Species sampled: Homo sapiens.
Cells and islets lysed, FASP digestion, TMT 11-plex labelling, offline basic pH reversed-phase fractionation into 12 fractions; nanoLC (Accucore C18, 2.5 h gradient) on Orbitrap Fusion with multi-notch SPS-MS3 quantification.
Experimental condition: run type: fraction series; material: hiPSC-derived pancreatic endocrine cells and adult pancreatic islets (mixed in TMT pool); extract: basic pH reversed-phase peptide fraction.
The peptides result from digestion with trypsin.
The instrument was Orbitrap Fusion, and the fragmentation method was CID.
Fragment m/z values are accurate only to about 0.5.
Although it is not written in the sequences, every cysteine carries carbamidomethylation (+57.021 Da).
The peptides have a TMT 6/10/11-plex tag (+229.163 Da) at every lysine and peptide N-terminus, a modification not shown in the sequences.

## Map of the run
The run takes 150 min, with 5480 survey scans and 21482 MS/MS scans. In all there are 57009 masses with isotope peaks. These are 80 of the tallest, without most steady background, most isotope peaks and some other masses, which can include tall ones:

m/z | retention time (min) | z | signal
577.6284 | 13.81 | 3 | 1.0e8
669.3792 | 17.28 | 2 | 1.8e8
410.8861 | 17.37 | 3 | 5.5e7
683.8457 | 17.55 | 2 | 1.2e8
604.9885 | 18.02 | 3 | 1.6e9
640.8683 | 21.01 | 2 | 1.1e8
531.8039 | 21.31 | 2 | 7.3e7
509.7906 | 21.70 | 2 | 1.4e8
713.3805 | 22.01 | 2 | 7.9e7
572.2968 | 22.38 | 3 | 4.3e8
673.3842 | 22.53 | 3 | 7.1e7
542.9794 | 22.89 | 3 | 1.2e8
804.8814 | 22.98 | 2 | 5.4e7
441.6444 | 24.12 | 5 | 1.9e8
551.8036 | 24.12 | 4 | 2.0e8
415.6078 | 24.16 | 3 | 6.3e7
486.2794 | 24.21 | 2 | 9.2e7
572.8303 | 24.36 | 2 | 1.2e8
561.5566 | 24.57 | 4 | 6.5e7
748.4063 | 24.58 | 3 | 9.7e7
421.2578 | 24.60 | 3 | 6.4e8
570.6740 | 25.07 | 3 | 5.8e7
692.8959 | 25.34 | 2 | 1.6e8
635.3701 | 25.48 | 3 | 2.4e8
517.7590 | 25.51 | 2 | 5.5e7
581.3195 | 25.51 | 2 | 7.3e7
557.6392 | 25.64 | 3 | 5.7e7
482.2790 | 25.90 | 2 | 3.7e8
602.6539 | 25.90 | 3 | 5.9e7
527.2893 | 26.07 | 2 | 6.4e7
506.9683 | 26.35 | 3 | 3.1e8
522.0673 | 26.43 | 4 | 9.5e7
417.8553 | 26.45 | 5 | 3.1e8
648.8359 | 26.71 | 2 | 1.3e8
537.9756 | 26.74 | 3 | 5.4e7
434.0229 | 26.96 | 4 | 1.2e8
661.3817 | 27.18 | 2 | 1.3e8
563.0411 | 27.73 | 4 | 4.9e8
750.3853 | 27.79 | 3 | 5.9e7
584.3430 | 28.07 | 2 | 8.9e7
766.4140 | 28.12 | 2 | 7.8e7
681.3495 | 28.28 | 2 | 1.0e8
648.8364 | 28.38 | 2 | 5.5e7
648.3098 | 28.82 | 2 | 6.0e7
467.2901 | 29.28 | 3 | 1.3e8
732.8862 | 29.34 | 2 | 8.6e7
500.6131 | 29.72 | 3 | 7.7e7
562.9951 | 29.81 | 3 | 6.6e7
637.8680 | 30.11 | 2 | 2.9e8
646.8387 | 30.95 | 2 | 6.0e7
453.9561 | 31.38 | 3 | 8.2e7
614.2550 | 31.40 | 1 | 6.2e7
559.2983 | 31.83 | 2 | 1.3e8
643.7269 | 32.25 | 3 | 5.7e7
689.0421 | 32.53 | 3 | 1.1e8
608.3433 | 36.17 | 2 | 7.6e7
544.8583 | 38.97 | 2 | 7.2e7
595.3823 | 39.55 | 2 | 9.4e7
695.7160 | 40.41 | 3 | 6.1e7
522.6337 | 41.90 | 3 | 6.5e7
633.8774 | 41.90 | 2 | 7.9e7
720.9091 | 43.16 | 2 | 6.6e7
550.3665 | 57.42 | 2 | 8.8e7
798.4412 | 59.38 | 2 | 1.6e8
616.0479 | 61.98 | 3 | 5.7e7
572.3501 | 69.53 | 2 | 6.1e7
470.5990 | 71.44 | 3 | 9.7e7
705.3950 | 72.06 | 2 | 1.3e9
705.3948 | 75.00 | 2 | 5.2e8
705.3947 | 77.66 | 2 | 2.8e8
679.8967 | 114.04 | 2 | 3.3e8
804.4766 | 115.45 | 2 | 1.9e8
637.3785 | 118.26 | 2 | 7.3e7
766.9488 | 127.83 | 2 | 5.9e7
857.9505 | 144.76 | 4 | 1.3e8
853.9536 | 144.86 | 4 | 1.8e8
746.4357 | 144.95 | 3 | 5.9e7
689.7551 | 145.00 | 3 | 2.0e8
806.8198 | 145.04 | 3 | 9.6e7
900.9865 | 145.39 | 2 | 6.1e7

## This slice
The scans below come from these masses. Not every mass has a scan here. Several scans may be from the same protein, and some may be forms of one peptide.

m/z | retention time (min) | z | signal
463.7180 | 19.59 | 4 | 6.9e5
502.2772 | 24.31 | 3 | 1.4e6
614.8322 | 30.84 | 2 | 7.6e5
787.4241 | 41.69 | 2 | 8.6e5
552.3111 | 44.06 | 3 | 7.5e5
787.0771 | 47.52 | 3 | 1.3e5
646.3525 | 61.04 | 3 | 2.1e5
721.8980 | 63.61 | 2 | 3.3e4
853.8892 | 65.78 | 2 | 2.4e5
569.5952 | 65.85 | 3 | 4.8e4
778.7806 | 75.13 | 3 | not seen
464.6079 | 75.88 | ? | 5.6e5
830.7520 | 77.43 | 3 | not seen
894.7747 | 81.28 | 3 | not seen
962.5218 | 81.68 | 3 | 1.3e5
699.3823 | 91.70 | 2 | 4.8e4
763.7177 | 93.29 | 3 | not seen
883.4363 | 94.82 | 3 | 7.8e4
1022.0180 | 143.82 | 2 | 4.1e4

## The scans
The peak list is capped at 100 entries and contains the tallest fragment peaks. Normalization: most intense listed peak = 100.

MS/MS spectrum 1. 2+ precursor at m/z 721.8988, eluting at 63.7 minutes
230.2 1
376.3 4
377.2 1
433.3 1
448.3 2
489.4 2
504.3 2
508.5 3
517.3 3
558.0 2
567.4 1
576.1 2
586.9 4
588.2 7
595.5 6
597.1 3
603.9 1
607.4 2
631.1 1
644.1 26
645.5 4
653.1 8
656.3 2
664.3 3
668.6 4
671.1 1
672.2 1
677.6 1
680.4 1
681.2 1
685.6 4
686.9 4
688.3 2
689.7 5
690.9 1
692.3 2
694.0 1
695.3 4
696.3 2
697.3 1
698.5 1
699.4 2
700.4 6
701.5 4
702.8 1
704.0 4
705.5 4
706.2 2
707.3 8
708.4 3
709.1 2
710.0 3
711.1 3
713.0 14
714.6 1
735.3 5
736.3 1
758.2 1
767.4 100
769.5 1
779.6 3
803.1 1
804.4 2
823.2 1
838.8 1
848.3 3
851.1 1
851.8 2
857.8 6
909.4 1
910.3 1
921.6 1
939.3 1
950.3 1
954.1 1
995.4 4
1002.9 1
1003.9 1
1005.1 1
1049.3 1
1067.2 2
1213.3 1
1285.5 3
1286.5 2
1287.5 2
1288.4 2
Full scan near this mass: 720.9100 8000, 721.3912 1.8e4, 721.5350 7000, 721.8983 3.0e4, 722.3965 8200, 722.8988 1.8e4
Matches:
#1 SMFIACAGK (confidence 0.90)
Annotation: 376.3 (y1) | 377.2 (y1 M+1) | 504.3 (y3) | 664.3 (y4) | 713.0 (p-H2O^2) | 735.3 (y5) | 736.3 (y5 M+1) | 779.6 (b5) | 995.4 (y7)

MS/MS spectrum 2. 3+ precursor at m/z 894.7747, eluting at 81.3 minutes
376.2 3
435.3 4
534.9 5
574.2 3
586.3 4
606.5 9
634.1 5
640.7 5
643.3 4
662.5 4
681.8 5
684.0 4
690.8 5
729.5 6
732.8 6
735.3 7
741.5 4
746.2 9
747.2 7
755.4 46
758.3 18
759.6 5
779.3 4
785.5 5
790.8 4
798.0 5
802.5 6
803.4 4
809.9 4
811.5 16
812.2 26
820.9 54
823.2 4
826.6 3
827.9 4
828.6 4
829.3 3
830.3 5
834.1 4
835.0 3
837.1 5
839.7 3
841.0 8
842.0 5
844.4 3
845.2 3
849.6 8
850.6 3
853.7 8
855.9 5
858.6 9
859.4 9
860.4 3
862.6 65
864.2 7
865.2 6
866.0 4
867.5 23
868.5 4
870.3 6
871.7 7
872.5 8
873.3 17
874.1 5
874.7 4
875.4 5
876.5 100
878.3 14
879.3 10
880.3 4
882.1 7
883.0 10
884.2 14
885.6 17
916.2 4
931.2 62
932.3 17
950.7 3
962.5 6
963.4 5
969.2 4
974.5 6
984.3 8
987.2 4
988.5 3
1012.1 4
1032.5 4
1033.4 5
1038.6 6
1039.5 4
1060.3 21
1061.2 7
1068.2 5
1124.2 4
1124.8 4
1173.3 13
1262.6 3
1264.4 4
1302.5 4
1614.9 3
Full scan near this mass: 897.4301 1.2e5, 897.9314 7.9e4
Matches:
#1 LYHDPNVN(-nh3)GGTELEPVEGNPYR (confidence 0.75)
#2 LYHDPN(-nh3)VNGGTELEPVEGNPYR (confidence 0.10)
#3 something unlisted (confidence 0.15)
Localization is not certain.
Annotation for the leading candidate: 690.8 (b11^2) | 746.2 (b12-H2O^2) | 755.4 (b12^2) | 758.3 (b4) | 812.2 (b13^2) | 834.1 (y7) | 867.5 (b14-H2O^2) | 876.5 (b14^2) | 931.2 (y8) | 932.3 (y8 M+1) | 969.2 (b6) | 1060.3 (y9) | 1061.2 (y9 M+1) | 1173.3 (y10) | 1302.5 (y11)

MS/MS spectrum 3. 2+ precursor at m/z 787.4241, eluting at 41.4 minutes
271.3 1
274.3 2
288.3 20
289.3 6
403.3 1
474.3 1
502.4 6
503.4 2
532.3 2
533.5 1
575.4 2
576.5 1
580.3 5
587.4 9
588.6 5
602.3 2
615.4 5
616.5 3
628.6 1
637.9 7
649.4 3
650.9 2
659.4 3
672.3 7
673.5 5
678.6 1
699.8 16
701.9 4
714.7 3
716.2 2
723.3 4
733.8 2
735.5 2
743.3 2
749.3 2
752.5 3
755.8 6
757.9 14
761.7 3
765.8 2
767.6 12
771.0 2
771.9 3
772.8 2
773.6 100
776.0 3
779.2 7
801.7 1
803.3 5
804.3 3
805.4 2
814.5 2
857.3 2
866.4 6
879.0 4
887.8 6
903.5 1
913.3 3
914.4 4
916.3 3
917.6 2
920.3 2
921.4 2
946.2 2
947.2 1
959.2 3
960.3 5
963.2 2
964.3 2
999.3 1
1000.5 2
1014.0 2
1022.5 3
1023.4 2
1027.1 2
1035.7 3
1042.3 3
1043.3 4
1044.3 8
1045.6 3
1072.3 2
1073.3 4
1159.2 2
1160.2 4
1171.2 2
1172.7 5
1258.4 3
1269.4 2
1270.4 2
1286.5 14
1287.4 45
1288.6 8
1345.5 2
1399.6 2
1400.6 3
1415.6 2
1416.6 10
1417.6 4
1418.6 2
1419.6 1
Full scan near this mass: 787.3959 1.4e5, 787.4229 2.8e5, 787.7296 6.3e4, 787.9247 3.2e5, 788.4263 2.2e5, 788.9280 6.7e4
Matches:
#1 SGQLGIQEEDLR (confidence 0.99)
Annotation: 288.3 (y2) | 502.4 (b3) | 503.4 (b3 M+1) | 532.3 (y4) | 587.4 (a4) | 615.4 (b4) | 672.3 (b5) | 767.6 (b6-H2O) | 1286.5 (b10)

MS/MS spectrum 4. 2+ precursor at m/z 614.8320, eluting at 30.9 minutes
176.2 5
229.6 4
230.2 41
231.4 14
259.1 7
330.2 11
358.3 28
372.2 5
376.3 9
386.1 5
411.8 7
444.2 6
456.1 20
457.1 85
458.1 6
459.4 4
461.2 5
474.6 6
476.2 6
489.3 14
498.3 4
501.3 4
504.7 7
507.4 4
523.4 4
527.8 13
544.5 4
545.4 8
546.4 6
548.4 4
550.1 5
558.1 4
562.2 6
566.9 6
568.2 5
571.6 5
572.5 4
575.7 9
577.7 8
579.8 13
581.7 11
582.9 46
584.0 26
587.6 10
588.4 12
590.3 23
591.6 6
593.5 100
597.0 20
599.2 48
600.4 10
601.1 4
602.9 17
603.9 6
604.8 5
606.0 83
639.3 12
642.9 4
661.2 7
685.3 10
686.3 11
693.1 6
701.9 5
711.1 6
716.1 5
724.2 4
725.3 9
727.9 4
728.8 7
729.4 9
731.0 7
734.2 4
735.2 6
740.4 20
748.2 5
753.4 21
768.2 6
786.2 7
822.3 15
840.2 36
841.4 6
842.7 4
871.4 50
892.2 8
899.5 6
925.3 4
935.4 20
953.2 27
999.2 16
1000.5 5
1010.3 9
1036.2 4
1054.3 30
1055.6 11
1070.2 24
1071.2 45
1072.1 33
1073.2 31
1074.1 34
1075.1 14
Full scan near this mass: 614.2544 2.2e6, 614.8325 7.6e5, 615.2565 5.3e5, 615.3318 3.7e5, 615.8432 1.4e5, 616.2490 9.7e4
Matches:
#1 QMTYSLTR (confidence 0.99)
Annotation: 259.1 (y2-NH3) | 330.2 (a1) | 358.3 (b1) | 372.2 (y3-NH3) | 461.2 (a2) | 476.2 (y4) | 489.3 (b2) | 562.2 (a3) | 590.3 (b3) | 606.0 (p-H2O^2) | 639.3 (y5) | 740.4 (y6) | 753.4 (b4) | 822.3 (b5-H2O) | 840.2 (b5) | 841.4 (b5 M+1) | 871.4 (y7) | 935.4 (b6-H2O) | 1054.3 (b7)

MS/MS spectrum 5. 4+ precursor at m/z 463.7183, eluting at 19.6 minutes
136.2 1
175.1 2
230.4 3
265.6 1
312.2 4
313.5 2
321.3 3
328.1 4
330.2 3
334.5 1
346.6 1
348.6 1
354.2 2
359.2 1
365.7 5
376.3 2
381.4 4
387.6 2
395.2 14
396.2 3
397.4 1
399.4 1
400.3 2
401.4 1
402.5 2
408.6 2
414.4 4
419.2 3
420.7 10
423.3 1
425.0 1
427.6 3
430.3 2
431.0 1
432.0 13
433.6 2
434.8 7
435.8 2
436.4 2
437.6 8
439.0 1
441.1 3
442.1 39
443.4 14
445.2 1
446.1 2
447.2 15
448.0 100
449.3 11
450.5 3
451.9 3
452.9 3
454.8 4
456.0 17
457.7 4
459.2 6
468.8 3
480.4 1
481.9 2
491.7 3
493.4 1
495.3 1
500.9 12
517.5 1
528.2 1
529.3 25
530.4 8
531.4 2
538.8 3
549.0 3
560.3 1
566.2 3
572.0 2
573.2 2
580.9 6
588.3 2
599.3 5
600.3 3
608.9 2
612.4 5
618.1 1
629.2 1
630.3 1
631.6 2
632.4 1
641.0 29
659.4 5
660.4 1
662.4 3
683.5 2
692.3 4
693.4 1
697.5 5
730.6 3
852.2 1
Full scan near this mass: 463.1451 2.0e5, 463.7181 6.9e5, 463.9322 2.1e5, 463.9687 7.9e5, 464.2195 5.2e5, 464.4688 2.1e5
Matches:
#1 ALDYCHSM(ox)GIM(ox)HR (confidence 0.99)
Annotation: 312.2 (y2) | 414.4 (b2) | 432.0 (y7^2) | 442.1 (y10^3) | 459.2 (y3) | 500.9 (y8^2) | 529.3 (b3) | 530.4 (b3 M+1) | 538.8 (b7^2) | 580.9 (y9^2) | 641.0 (b9^2) | 662.4 (y10^2) | 692.3 (b4) | 693.4 (b4 M+1) | 697.5 (b10^2)

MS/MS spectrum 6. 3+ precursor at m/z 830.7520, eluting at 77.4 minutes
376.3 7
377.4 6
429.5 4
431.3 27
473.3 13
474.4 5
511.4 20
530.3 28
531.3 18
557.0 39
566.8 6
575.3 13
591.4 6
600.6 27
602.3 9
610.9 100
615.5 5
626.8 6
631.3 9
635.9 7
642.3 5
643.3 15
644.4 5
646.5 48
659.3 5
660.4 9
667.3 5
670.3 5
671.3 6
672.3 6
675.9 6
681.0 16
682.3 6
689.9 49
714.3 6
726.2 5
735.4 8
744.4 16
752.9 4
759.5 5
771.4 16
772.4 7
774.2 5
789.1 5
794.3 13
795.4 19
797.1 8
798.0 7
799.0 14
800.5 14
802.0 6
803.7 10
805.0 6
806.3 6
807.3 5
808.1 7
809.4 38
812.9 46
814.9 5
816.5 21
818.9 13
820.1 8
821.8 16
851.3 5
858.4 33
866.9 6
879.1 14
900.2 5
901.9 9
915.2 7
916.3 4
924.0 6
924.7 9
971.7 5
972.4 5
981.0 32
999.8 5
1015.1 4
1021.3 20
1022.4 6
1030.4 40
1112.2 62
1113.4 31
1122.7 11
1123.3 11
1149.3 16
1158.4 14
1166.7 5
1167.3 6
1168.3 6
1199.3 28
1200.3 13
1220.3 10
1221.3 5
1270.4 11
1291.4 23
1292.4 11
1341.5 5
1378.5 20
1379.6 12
Matches:
#1 TDGQLNYQAASPDEGALVNAAR (confidence 0.99)
Annotation: 431.3 (y4) | 530.3 (y5) | 557.0 (y11^2) | 600.6 (y12^2) | 610.9 (b9^2) | 631.3 (b4) | 635.9 (y13^2) | 643.3 (y6) | 644.4 (y6 M+1) | 671.3 (y14^2) | 689.9 (b11^2) | 714.3 (y7) | 735.4 (y15^2) | 771.4 (y8) | 772.4 (y8 M+1) | 858.4 (b6) | 900.2 (y9) | 924.7 (b16^2) | 981.0 (b17^2) | 1021.3 (b7) | 1022.4 (b7 M+1) | 1030.4 (b18^2) | 1112.2 (y11) | 1113.4 (y11 M+1) | 1123.3 (b20^2) | 1149.3 (b8) | 1158.4 (b21^2) | 1199.3 (y12) | 1200.3 (y12 M+1) | 1220.3 (b9) | 1221.3 (b9 M+1) | 1270.4 (y13) | 1291.4 (b10) | 1292.4 (b10 M+1) | 1341.5 (y14) | 1378.5 (b11) | 1379.6 (b11 M+1)

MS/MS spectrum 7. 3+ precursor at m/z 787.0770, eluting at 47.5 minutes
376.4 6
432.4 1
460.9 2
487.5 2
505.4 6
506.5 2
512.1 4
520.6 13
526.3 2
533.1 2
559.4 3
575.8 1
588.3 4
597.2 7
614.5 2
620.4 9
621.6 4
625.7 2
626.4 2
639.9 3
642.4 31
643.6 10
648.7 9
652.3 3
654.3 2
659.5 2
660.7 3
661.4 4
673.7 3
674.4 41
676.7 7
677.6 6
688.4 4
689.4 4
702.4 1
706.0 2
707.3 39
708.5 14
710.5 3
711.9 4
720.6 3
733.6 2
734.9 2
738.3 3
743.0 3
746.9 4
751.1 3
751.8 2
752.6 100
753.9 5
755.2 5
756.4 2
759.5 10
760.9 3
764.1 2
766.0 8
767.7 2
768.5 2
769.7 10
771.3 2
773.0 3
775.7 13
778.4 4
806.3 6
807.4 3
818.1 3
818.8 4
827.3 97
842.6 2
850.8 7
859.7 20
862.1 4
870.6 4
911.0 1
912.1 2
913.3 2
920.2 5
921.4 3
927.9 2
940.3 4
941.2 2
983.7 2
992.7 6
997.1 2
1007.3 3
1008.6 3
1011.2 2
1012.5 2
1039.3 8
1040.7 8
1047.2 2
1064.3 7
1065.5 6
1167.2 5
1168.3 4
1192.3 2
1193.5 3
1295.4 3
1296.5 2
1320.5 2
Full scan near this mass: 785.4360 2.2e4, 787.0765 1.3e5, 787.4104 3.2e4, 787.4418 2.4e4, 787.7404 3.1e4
Matches:
#1 DSPLPSNVQQGSNVSDEK (confidence 0.99)
Annotation: 376.4 (y1) | 505.4 (y2) | 506.5 (y2 M+1) | 520.6 (b8^2) | 620.4 (y3) | 621.6 (y3 M+1) | 642.4 (b4) | 643.6 (b4 M+1) | 648.7 (b10^2) | 707.3 (y4) | 708.5 (y4 M+1) | 710.5 (y11^2) | 806.3 (y5) | 807.4 (y5 M+1) | 827.3 (b14^2) | 859.7 (y14^2)

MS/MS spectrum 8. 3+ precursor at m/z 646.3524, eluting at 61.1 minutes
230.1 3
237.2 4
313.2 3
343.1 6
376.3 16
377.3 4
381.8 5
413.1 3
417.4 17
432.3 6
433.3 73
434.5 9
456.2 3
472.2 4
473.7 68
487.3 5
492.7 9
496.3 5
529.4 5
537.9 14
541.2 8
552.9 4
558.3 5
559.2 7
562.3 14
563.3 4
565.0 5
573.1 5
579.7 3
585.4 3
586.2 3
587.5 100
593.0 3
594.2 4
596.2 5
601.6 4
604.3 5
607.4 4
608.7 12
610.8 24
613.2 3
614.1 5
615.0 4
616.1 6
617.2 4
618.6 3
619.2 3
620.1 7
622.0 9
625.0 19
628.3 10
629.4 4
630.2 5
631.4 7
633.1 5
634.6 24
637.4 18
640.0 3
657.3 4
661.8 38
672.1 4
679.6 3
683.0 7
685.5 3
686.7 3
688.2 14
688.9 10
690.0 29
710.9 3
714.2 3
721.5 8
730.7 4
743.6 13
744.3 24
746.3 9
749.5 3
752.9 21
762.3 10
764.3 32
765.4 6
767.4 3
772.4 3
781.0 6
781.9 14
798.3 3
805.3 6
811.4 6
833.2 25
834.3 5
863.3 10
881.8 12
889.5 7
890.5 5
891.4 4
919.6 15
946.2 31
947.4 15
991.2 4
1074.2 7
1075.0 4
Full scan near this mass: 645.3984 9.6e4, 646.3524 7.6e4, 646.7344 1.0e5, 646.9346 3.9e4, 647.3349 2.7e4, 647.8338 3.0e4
Matches:
#1 M(ox)SNALAIQVDSEGK (confidence 0.99)
Annotation: 376.3 (y1) | 417.4 (b6^2) | 433.3 (y2) | 434.5 (y2 M+1) | 473.7 (b7^2) | 537.9 (b8^2) | 562.3 (y3) | 563.3 (y3 M+1) | 587.5 (b9^2) | 688.2 (b11^2) | 744.3 (b5-H2O or b12-H2O^2) | 746.3 (y5-H2O) | 752.9 (b12^2) | 762.3 (b5) | 764.3 (y5) | 765.4 (y5 M+1) | 781.9 (b13^2) | 833.2 (b6) | 834.3 (b6 M+1) | 863.3 (y6) | 946.2 (b7) | 947.4 (b7 M+1)

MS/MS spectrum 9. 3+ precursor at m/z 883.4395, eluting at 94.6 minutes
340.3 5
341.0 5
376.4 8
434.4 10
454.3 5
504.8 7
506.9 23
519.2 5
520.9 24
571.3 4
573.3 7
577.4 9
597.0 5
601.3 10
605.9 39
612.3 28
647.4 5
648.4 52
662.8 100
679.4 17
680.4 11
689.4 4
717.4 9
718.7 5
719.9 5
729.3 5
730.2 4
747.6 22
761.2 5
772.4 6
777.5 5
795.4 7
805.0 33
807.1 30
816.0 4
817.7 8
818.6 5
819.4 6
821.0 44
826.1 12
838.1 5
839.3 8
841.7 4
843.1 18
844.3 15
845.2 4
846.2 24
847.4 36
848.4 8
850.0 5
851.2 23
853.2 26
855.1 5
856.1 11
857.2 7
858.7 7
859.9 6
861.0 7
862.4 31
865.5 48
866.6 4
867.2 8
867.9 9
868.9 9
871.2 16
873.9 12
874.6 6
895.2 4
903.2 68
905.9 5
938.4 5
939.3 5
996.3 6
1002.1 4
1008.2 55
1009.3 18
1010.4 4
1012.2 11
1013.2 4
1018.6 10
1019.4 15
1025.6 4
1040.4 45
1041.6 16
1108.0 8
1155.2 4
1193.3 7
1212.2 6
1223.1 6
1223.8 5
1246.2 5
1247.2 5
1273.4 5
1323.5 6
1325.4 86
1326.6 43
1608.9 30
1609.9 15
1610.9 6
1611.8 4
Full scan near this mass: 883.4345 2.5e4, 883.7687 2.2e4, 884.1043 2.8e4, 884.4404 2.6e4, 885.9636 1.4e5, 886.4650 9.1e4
Matches:
#1 GFP(ox)GLEGHP(ox)GLP(ox)GFP(ox)GPEGP(ox)P(ox)GPR (confidence 0.35)
#2 GFP(ox)GLEGHP(ox)GLP(ox)GFP(ox)GPEGPP(ox)GP(ox)R (confidence 0.35)
#3 something unlisted (confidence 0.30)
Localization is not certain.
Annotation for the leading candidate: 519.2 (a3) | 520.9 (b8^2) | 577.4 (b9^2) | 605.9 (b10^2) | 612.3 (y6) | 717.4 (b5) | 718.7 (b12^2) | 719.9 (y14^2) | 747.6 (b13^2) | 805.0 (y16^2) | 821.0 (b14^2) | 838.1 (y8) | 846.2 (b6) | 873.9 (y17^2) | 895.2 (y9) | 903.2 (b7) | 905.9 (b16^2) | 1008.2 (y10) | 1009.3 (y10 M+1) | 1019.4 (b18^2) | 1040.4 (b8) | 1108.0 (y22^2) | 1155.2 (y11) | 1323.5 (b11) | 1325.4 (y13) | 1326.6 (y13 M+1)

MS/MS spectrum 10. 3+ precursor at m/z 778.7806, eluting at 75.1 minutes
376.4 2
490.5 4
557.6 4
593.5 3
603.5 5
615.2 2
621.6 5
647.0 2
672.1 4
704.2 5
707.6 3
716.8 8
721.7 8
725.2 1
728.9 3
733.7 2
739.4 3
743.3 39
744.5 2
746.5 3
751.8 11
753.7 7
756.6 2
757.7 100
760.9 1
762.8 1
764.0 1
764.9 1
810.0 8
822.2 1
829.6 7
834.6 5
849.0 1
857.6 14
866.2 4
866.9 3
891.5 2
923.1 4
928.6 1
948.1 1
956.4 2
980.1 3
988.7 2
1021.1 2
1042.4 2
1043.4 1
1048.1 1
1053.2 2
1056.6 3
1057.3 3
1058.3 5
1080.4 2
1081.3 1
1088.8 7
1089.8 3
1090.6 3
Matches:
#1 EM(ox)DANKENVILINK (confidence 0.99)
Annotation: 490.5 (y2) | 603.5 (y3) | 647.0 (b7^2) | 704.2 (b8^2) | 716.8 (y4) | 753.7 (b9^2) | 810.0 (b10^2) | 829.6 (y5) | 857.6 (y11^2 or b11-H2O^2) | 923.1 (b12^2)

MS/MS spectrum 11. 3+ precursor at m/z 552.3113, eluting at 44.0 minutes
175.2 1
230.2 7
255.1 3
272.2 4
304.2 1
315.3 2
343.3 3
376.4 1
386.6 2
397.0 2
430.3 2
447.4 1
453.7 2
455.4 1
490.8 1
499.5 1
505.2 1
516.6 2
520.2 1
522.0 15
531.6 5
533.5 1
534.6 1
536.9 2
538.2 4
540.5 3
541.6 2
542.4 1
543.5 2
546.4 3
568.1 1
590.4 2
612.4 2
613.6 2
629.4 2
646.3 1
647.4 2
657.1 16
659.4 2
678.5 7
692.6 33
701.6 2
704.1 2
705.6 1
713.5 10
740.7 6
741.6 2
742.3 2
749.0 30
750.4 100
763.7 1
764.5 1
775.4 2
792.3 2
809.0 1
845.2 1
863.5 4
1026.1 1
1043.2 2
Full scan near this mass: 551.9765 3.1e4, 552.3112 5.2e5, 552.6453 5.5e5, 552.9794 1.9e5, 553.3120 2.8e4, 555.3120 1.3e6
Matches:
#1 LSCCLYKPR (confidence 0.99)
Annotation: 255.1 (y2-NH3) | 272.2 (y2) | 343.3 (b1) | 546.4 (p-H2O^3) | 590.4 (b3) | 612.4 (y3-NH3) | 613.6 (y7^2) | 657.1 (y8^2) | 692.6 (b7^2) | 750.4 (b4) | 863.5 (b5)

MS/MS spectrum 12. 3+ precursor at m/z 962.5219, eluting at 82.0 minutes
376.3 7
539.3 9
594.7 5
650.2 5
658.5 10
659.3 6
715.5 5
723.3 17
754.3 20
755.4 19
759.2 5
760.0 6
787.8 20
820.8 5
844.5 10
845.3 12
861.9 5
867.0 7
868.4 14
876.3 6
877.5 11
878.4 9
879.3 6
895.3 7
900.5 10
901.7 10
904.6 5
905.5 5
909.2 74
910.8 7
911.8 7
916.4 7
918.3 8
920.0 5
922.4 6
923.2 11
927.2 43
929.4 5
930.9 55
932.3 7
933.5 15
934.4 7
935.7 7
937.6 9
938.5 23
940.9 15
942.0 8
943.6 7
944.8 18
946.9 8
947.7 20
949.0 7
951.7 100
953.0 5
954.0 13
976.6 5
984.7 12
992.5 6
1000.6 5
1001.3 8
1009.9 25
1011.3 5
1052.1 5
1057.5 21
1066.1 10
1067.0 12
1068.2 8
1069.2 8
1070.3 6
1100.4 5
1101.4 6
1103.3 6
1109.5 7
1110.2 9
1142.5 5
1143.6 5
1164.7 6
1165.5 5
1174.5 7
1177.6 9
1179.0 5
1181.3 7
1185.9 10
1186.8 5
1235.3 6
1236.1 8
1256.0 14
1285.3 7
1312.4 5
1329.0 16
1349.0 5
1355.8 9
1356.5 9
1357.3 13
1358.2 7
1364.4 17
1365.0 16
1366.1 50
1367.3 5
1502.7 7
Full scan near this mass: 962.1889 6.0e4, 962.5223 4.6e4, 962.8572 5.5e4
Matches:
#1 SVVSLKNEEENENSISQ(deam)YK (confidence 0.70)
#2 SVVSLKNEEENENSISQYK at M+1 (confidence 0.05)
#3 something unlisted (confidence 0.25)
Annotation for the leading candidate: 376.3 (y1) | 539.3 (y2) | 658.5 (b8^2) | 715.5 (b5) | 723.3 (b9^2) | 787.8 (b10^2) | 844.5 (b11^2) | 868.4 (y5) | 909.2 (b12^2) | 938.5 (y6-NH3) | 1009.9 (b14^2) | 1066.1 (b15^2) | 1109.5 (b16^2) | 1185.9 (y16^2) | 1236.1 (y17^2) | 1256.0 (b18^2) | 1285.3 (y18^2)

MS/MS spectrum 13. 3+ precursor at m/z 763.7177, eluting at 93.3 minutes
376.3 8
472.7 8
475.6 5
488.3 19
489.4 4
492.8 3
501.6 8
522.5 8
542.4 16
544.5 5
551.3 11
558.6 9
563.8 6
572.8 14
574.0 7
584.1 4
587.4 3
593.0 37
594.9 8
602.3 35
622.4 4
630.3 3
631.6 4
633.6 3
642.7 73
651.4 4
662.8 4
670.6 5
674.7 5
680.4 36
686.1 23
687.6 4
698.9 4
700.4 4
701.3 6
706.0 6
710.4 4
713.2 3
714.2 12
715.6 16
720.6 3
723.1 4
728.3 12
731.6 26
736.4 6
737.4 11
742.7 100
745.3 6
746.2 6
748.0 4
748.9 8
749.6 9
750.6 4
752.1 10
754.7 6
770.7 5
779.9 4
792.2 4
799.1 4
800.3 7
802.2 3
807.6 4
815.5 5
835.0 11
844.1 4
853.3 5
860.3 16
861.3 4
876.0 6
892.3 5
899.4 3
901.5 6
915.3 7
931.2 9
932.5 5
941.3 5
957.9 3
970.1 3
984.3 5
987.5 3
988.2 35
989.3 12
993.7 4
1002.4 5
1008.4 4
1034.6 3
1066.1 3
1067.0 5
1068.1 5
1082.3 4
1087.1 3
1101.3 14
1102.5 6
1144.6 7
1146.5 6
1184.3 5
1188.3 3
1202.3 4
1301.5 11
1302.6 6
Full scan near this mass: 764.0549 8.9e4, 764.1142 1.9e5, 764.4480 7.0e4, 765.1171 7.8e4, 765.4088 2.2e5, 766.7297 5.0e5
Matches:
#1 ISVGDVDSVTVGAEENPESR (confidence 0.99)
Annotation: 488.3 (y4) | 489.4 (y4 M+1) | 551.3 (b9^2) | 593.0 (b10-H2O^2) | 594.9 (y11^2) | 701.3 (b5) | 714.2 (y6-NH3) | 715.6 (b13^2) | 800.3 (b6) | 860.3 (y7) | 861.3 (y7 M+1) | 915.3 (b7) | 931.2 (y8) | 988.2 (y9) | 989.3 (y9 M+1) | 1002.4 (b8) | 1101.3 (b9) | 1102.5 (b9 M+1) | 1188.3 (y11) | 1301.5 (b11) | 1302.6 (b11 M+1)

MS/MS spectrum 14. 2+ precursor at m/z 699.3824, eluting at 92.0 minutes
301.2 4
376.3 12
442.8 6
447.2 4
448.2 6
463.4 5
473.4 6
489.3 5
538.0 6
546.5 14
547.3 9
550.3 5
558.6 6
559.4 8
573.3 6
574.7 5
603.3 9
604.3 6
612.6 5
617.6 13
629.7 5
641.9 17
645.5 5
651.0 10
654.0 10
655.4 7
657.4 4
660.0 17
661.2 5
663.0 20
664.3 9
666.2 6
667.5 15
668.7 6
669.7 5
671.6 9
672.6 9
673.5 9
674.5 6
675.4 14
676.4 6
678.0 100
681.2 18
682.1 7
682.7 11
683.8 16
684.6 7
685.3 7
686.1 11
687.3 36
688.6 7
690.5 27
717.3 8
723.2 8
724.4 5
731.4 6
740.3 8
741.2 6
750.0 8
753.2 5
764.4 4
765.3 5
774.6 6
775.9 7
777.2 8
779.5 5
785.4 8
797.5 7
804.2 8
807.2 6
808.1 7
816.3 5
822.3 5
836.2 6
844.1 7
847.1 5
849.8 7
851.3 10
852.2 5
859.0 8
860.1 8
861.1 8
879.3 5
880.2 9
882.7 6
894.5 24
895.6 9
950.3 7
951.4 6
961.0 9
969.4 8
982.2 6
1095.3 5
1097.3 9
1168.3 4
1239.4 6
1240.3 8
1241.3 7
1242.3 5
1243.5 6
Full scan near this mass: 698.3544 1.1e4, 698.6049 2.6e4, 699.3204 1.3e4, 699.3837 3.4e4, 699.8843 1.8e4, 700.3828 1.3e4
Matches:
#1 AFVQFCIQR (confidence 0.90)
Annotation: 301.2 (b1) | 448.2 (b2) | 657.4 (b4-H2O) | 675.4 (b4) | 676.4 (b4 M+1) | 690.5 (p-H2O^2) | 851.3 (y6) | 852.2 (y6 M+1) | 1097.3 (y8)

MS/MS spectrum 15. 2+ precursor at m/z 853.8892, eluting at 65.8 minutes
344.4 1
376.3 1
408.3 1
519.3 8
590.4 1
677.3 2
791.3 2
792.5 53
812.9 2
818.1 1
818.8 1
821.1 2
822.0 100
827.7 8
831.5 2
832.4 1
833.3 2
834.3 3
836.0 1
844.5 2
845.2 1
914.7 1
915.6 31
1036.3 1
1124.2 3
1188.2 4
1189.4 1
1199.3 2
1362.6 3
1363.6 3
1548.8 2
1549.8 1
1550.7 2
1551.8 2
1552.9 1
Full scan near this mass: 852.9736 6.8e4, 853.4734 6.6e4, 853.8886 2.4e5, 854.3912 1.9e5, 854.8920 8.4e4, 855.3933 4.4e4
Matches:
#1 SSDSADPFYWM(ox)R (confidence 0.98)
Annotation: 519.3 (b3) | 792.5 (b6) | 915.6 (y6)

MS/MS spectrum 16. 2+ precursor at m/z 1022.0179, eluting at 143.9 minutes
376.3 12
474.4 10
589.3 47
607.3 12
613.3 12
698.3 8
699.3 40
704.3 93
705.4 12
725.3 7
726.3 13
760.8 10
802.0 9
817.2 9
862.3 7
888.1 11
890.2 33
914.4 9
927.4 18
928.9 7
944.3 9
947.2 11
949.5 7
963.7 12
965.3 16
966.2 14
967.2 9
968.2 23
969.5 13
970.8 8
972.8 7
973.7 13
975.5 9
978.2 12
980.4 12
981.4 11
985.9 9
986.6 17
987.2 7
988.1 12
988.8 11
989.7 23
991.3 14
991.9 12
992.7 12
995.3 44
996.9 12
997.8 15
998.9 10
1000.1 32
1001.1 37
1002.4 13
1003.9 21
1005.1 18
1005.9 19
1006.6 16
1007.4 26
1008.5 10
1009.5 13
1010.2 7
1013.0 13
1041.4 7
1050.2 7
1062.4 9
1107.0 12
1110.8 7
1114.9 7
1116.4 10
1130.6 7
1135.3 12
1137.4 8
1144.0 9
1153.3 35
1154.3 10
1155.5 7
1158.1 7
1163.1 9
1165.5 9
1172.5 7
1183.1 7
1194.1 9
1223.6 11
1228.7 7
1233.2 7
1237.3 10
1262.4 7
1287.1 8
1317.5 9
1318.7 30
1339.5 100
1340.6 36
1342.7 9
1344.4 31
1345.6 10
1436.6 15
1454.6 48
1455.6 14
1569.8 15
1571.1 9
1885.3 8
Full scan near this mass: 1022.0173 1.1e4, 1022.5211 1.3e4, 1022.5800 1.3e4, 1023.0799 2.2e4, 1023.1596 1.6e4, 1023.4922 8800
Matches:
#1 LMDN(deam)GEPELDIISNPR (confidence 0.99)
Annotation: 474.4 (b2) | 589.3 (b3) | 699.3 (y6) | 704.3 (b4) | 705.4 (b4 M+1) | 862.3 (a6) | 890.2 (b6) | 927.4 (y8) | 987.2 (b7) | 1013.0 (p-H2O^2) | 1116.4 (b8) | 1153.3 (y10) | 1154.3 (y10 M+1) | 1339.5 (y12) | 1340.6 (y12 M+1) | 1344.4 (b10) | 1436.6 (y13-H2O) | 1454.6 (y13) | 1455.6 (y13 M+1) | 1569.8 (y14)

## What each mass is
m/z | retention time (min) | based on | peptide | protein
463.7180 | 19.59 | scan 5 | ALDYCHSM(ox)GIM(ox)HR | CSNK2A1 (or a close relative)
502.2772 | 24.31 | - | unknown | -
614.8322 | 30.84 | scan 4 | QMTYSLTR | SLC25A10
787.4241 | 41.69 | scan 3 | SGQLGIQEEDLR | SCG2
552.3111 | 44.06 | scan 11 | LSCCLYKPR | MORC2
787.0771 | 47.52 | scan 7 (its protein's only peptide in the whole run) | DSPLPSNVQQGSNVSDEK | TBC1D8B (rests on one peptide)
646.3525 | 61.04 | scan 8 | M(ox)SNALAIQVDSEGK | SNW1
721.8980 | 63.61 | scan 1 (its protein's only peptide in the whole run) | SMFIACAGK | POLA1 (rests on one peptide)
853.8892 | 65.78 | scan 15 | SSDSADPFYWM(ox)R | SEC61A1 (or a close relative)
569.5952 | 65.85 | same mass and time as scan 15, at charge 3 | SSDSADPFYWM(ox)R | SEC61A1 (or a close relative)
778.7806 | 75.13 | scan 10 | EM(ox)DANKENVILINK | LSG1
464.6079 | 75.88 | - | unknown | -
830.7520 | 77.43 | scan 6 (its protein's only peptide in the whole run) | TDGQLNYQAASPDEGALVNAAR | ATP8B1 (rests on one peptide)
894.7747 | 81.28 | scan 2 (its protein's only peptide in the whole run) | LYHDPNVN(-nh3)GGTELEPVEGNPYR (site uncertain) | NUP107 (rests on one peptide)
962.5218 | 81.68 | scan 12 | SVVSLKNEEENENSISQ(deam)YK (uncertain) | MRPS35, if the peptide is right
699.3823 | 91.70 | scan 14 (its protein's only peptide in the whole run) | AFVQFCIQR | NADSYN1 (rests on one peptide)
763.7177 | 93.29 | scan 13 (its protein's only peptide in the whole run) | ISVGDVDSVTVGAEENPESR | ZBTB34 (rests on one peptide)
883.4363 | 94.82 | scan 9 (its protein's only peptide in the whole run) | GFP(ox)GLEGHP(ox)GLP(ox)GFP(ox)GPEGP(ox)P(ox)GPR (only a guess) | COL4A5, if the peptide is right (rests on one peptide)
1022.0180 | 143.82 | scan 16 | LMDN(deam)GEPELDIISNPR | MORC2

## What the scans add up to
- Scans 11 and 16: 2 peptides of ATPase MORC2 (MORC2, Q9Y6X9). These scans cover residues 206-221 and 267-275 of its 1032 residues.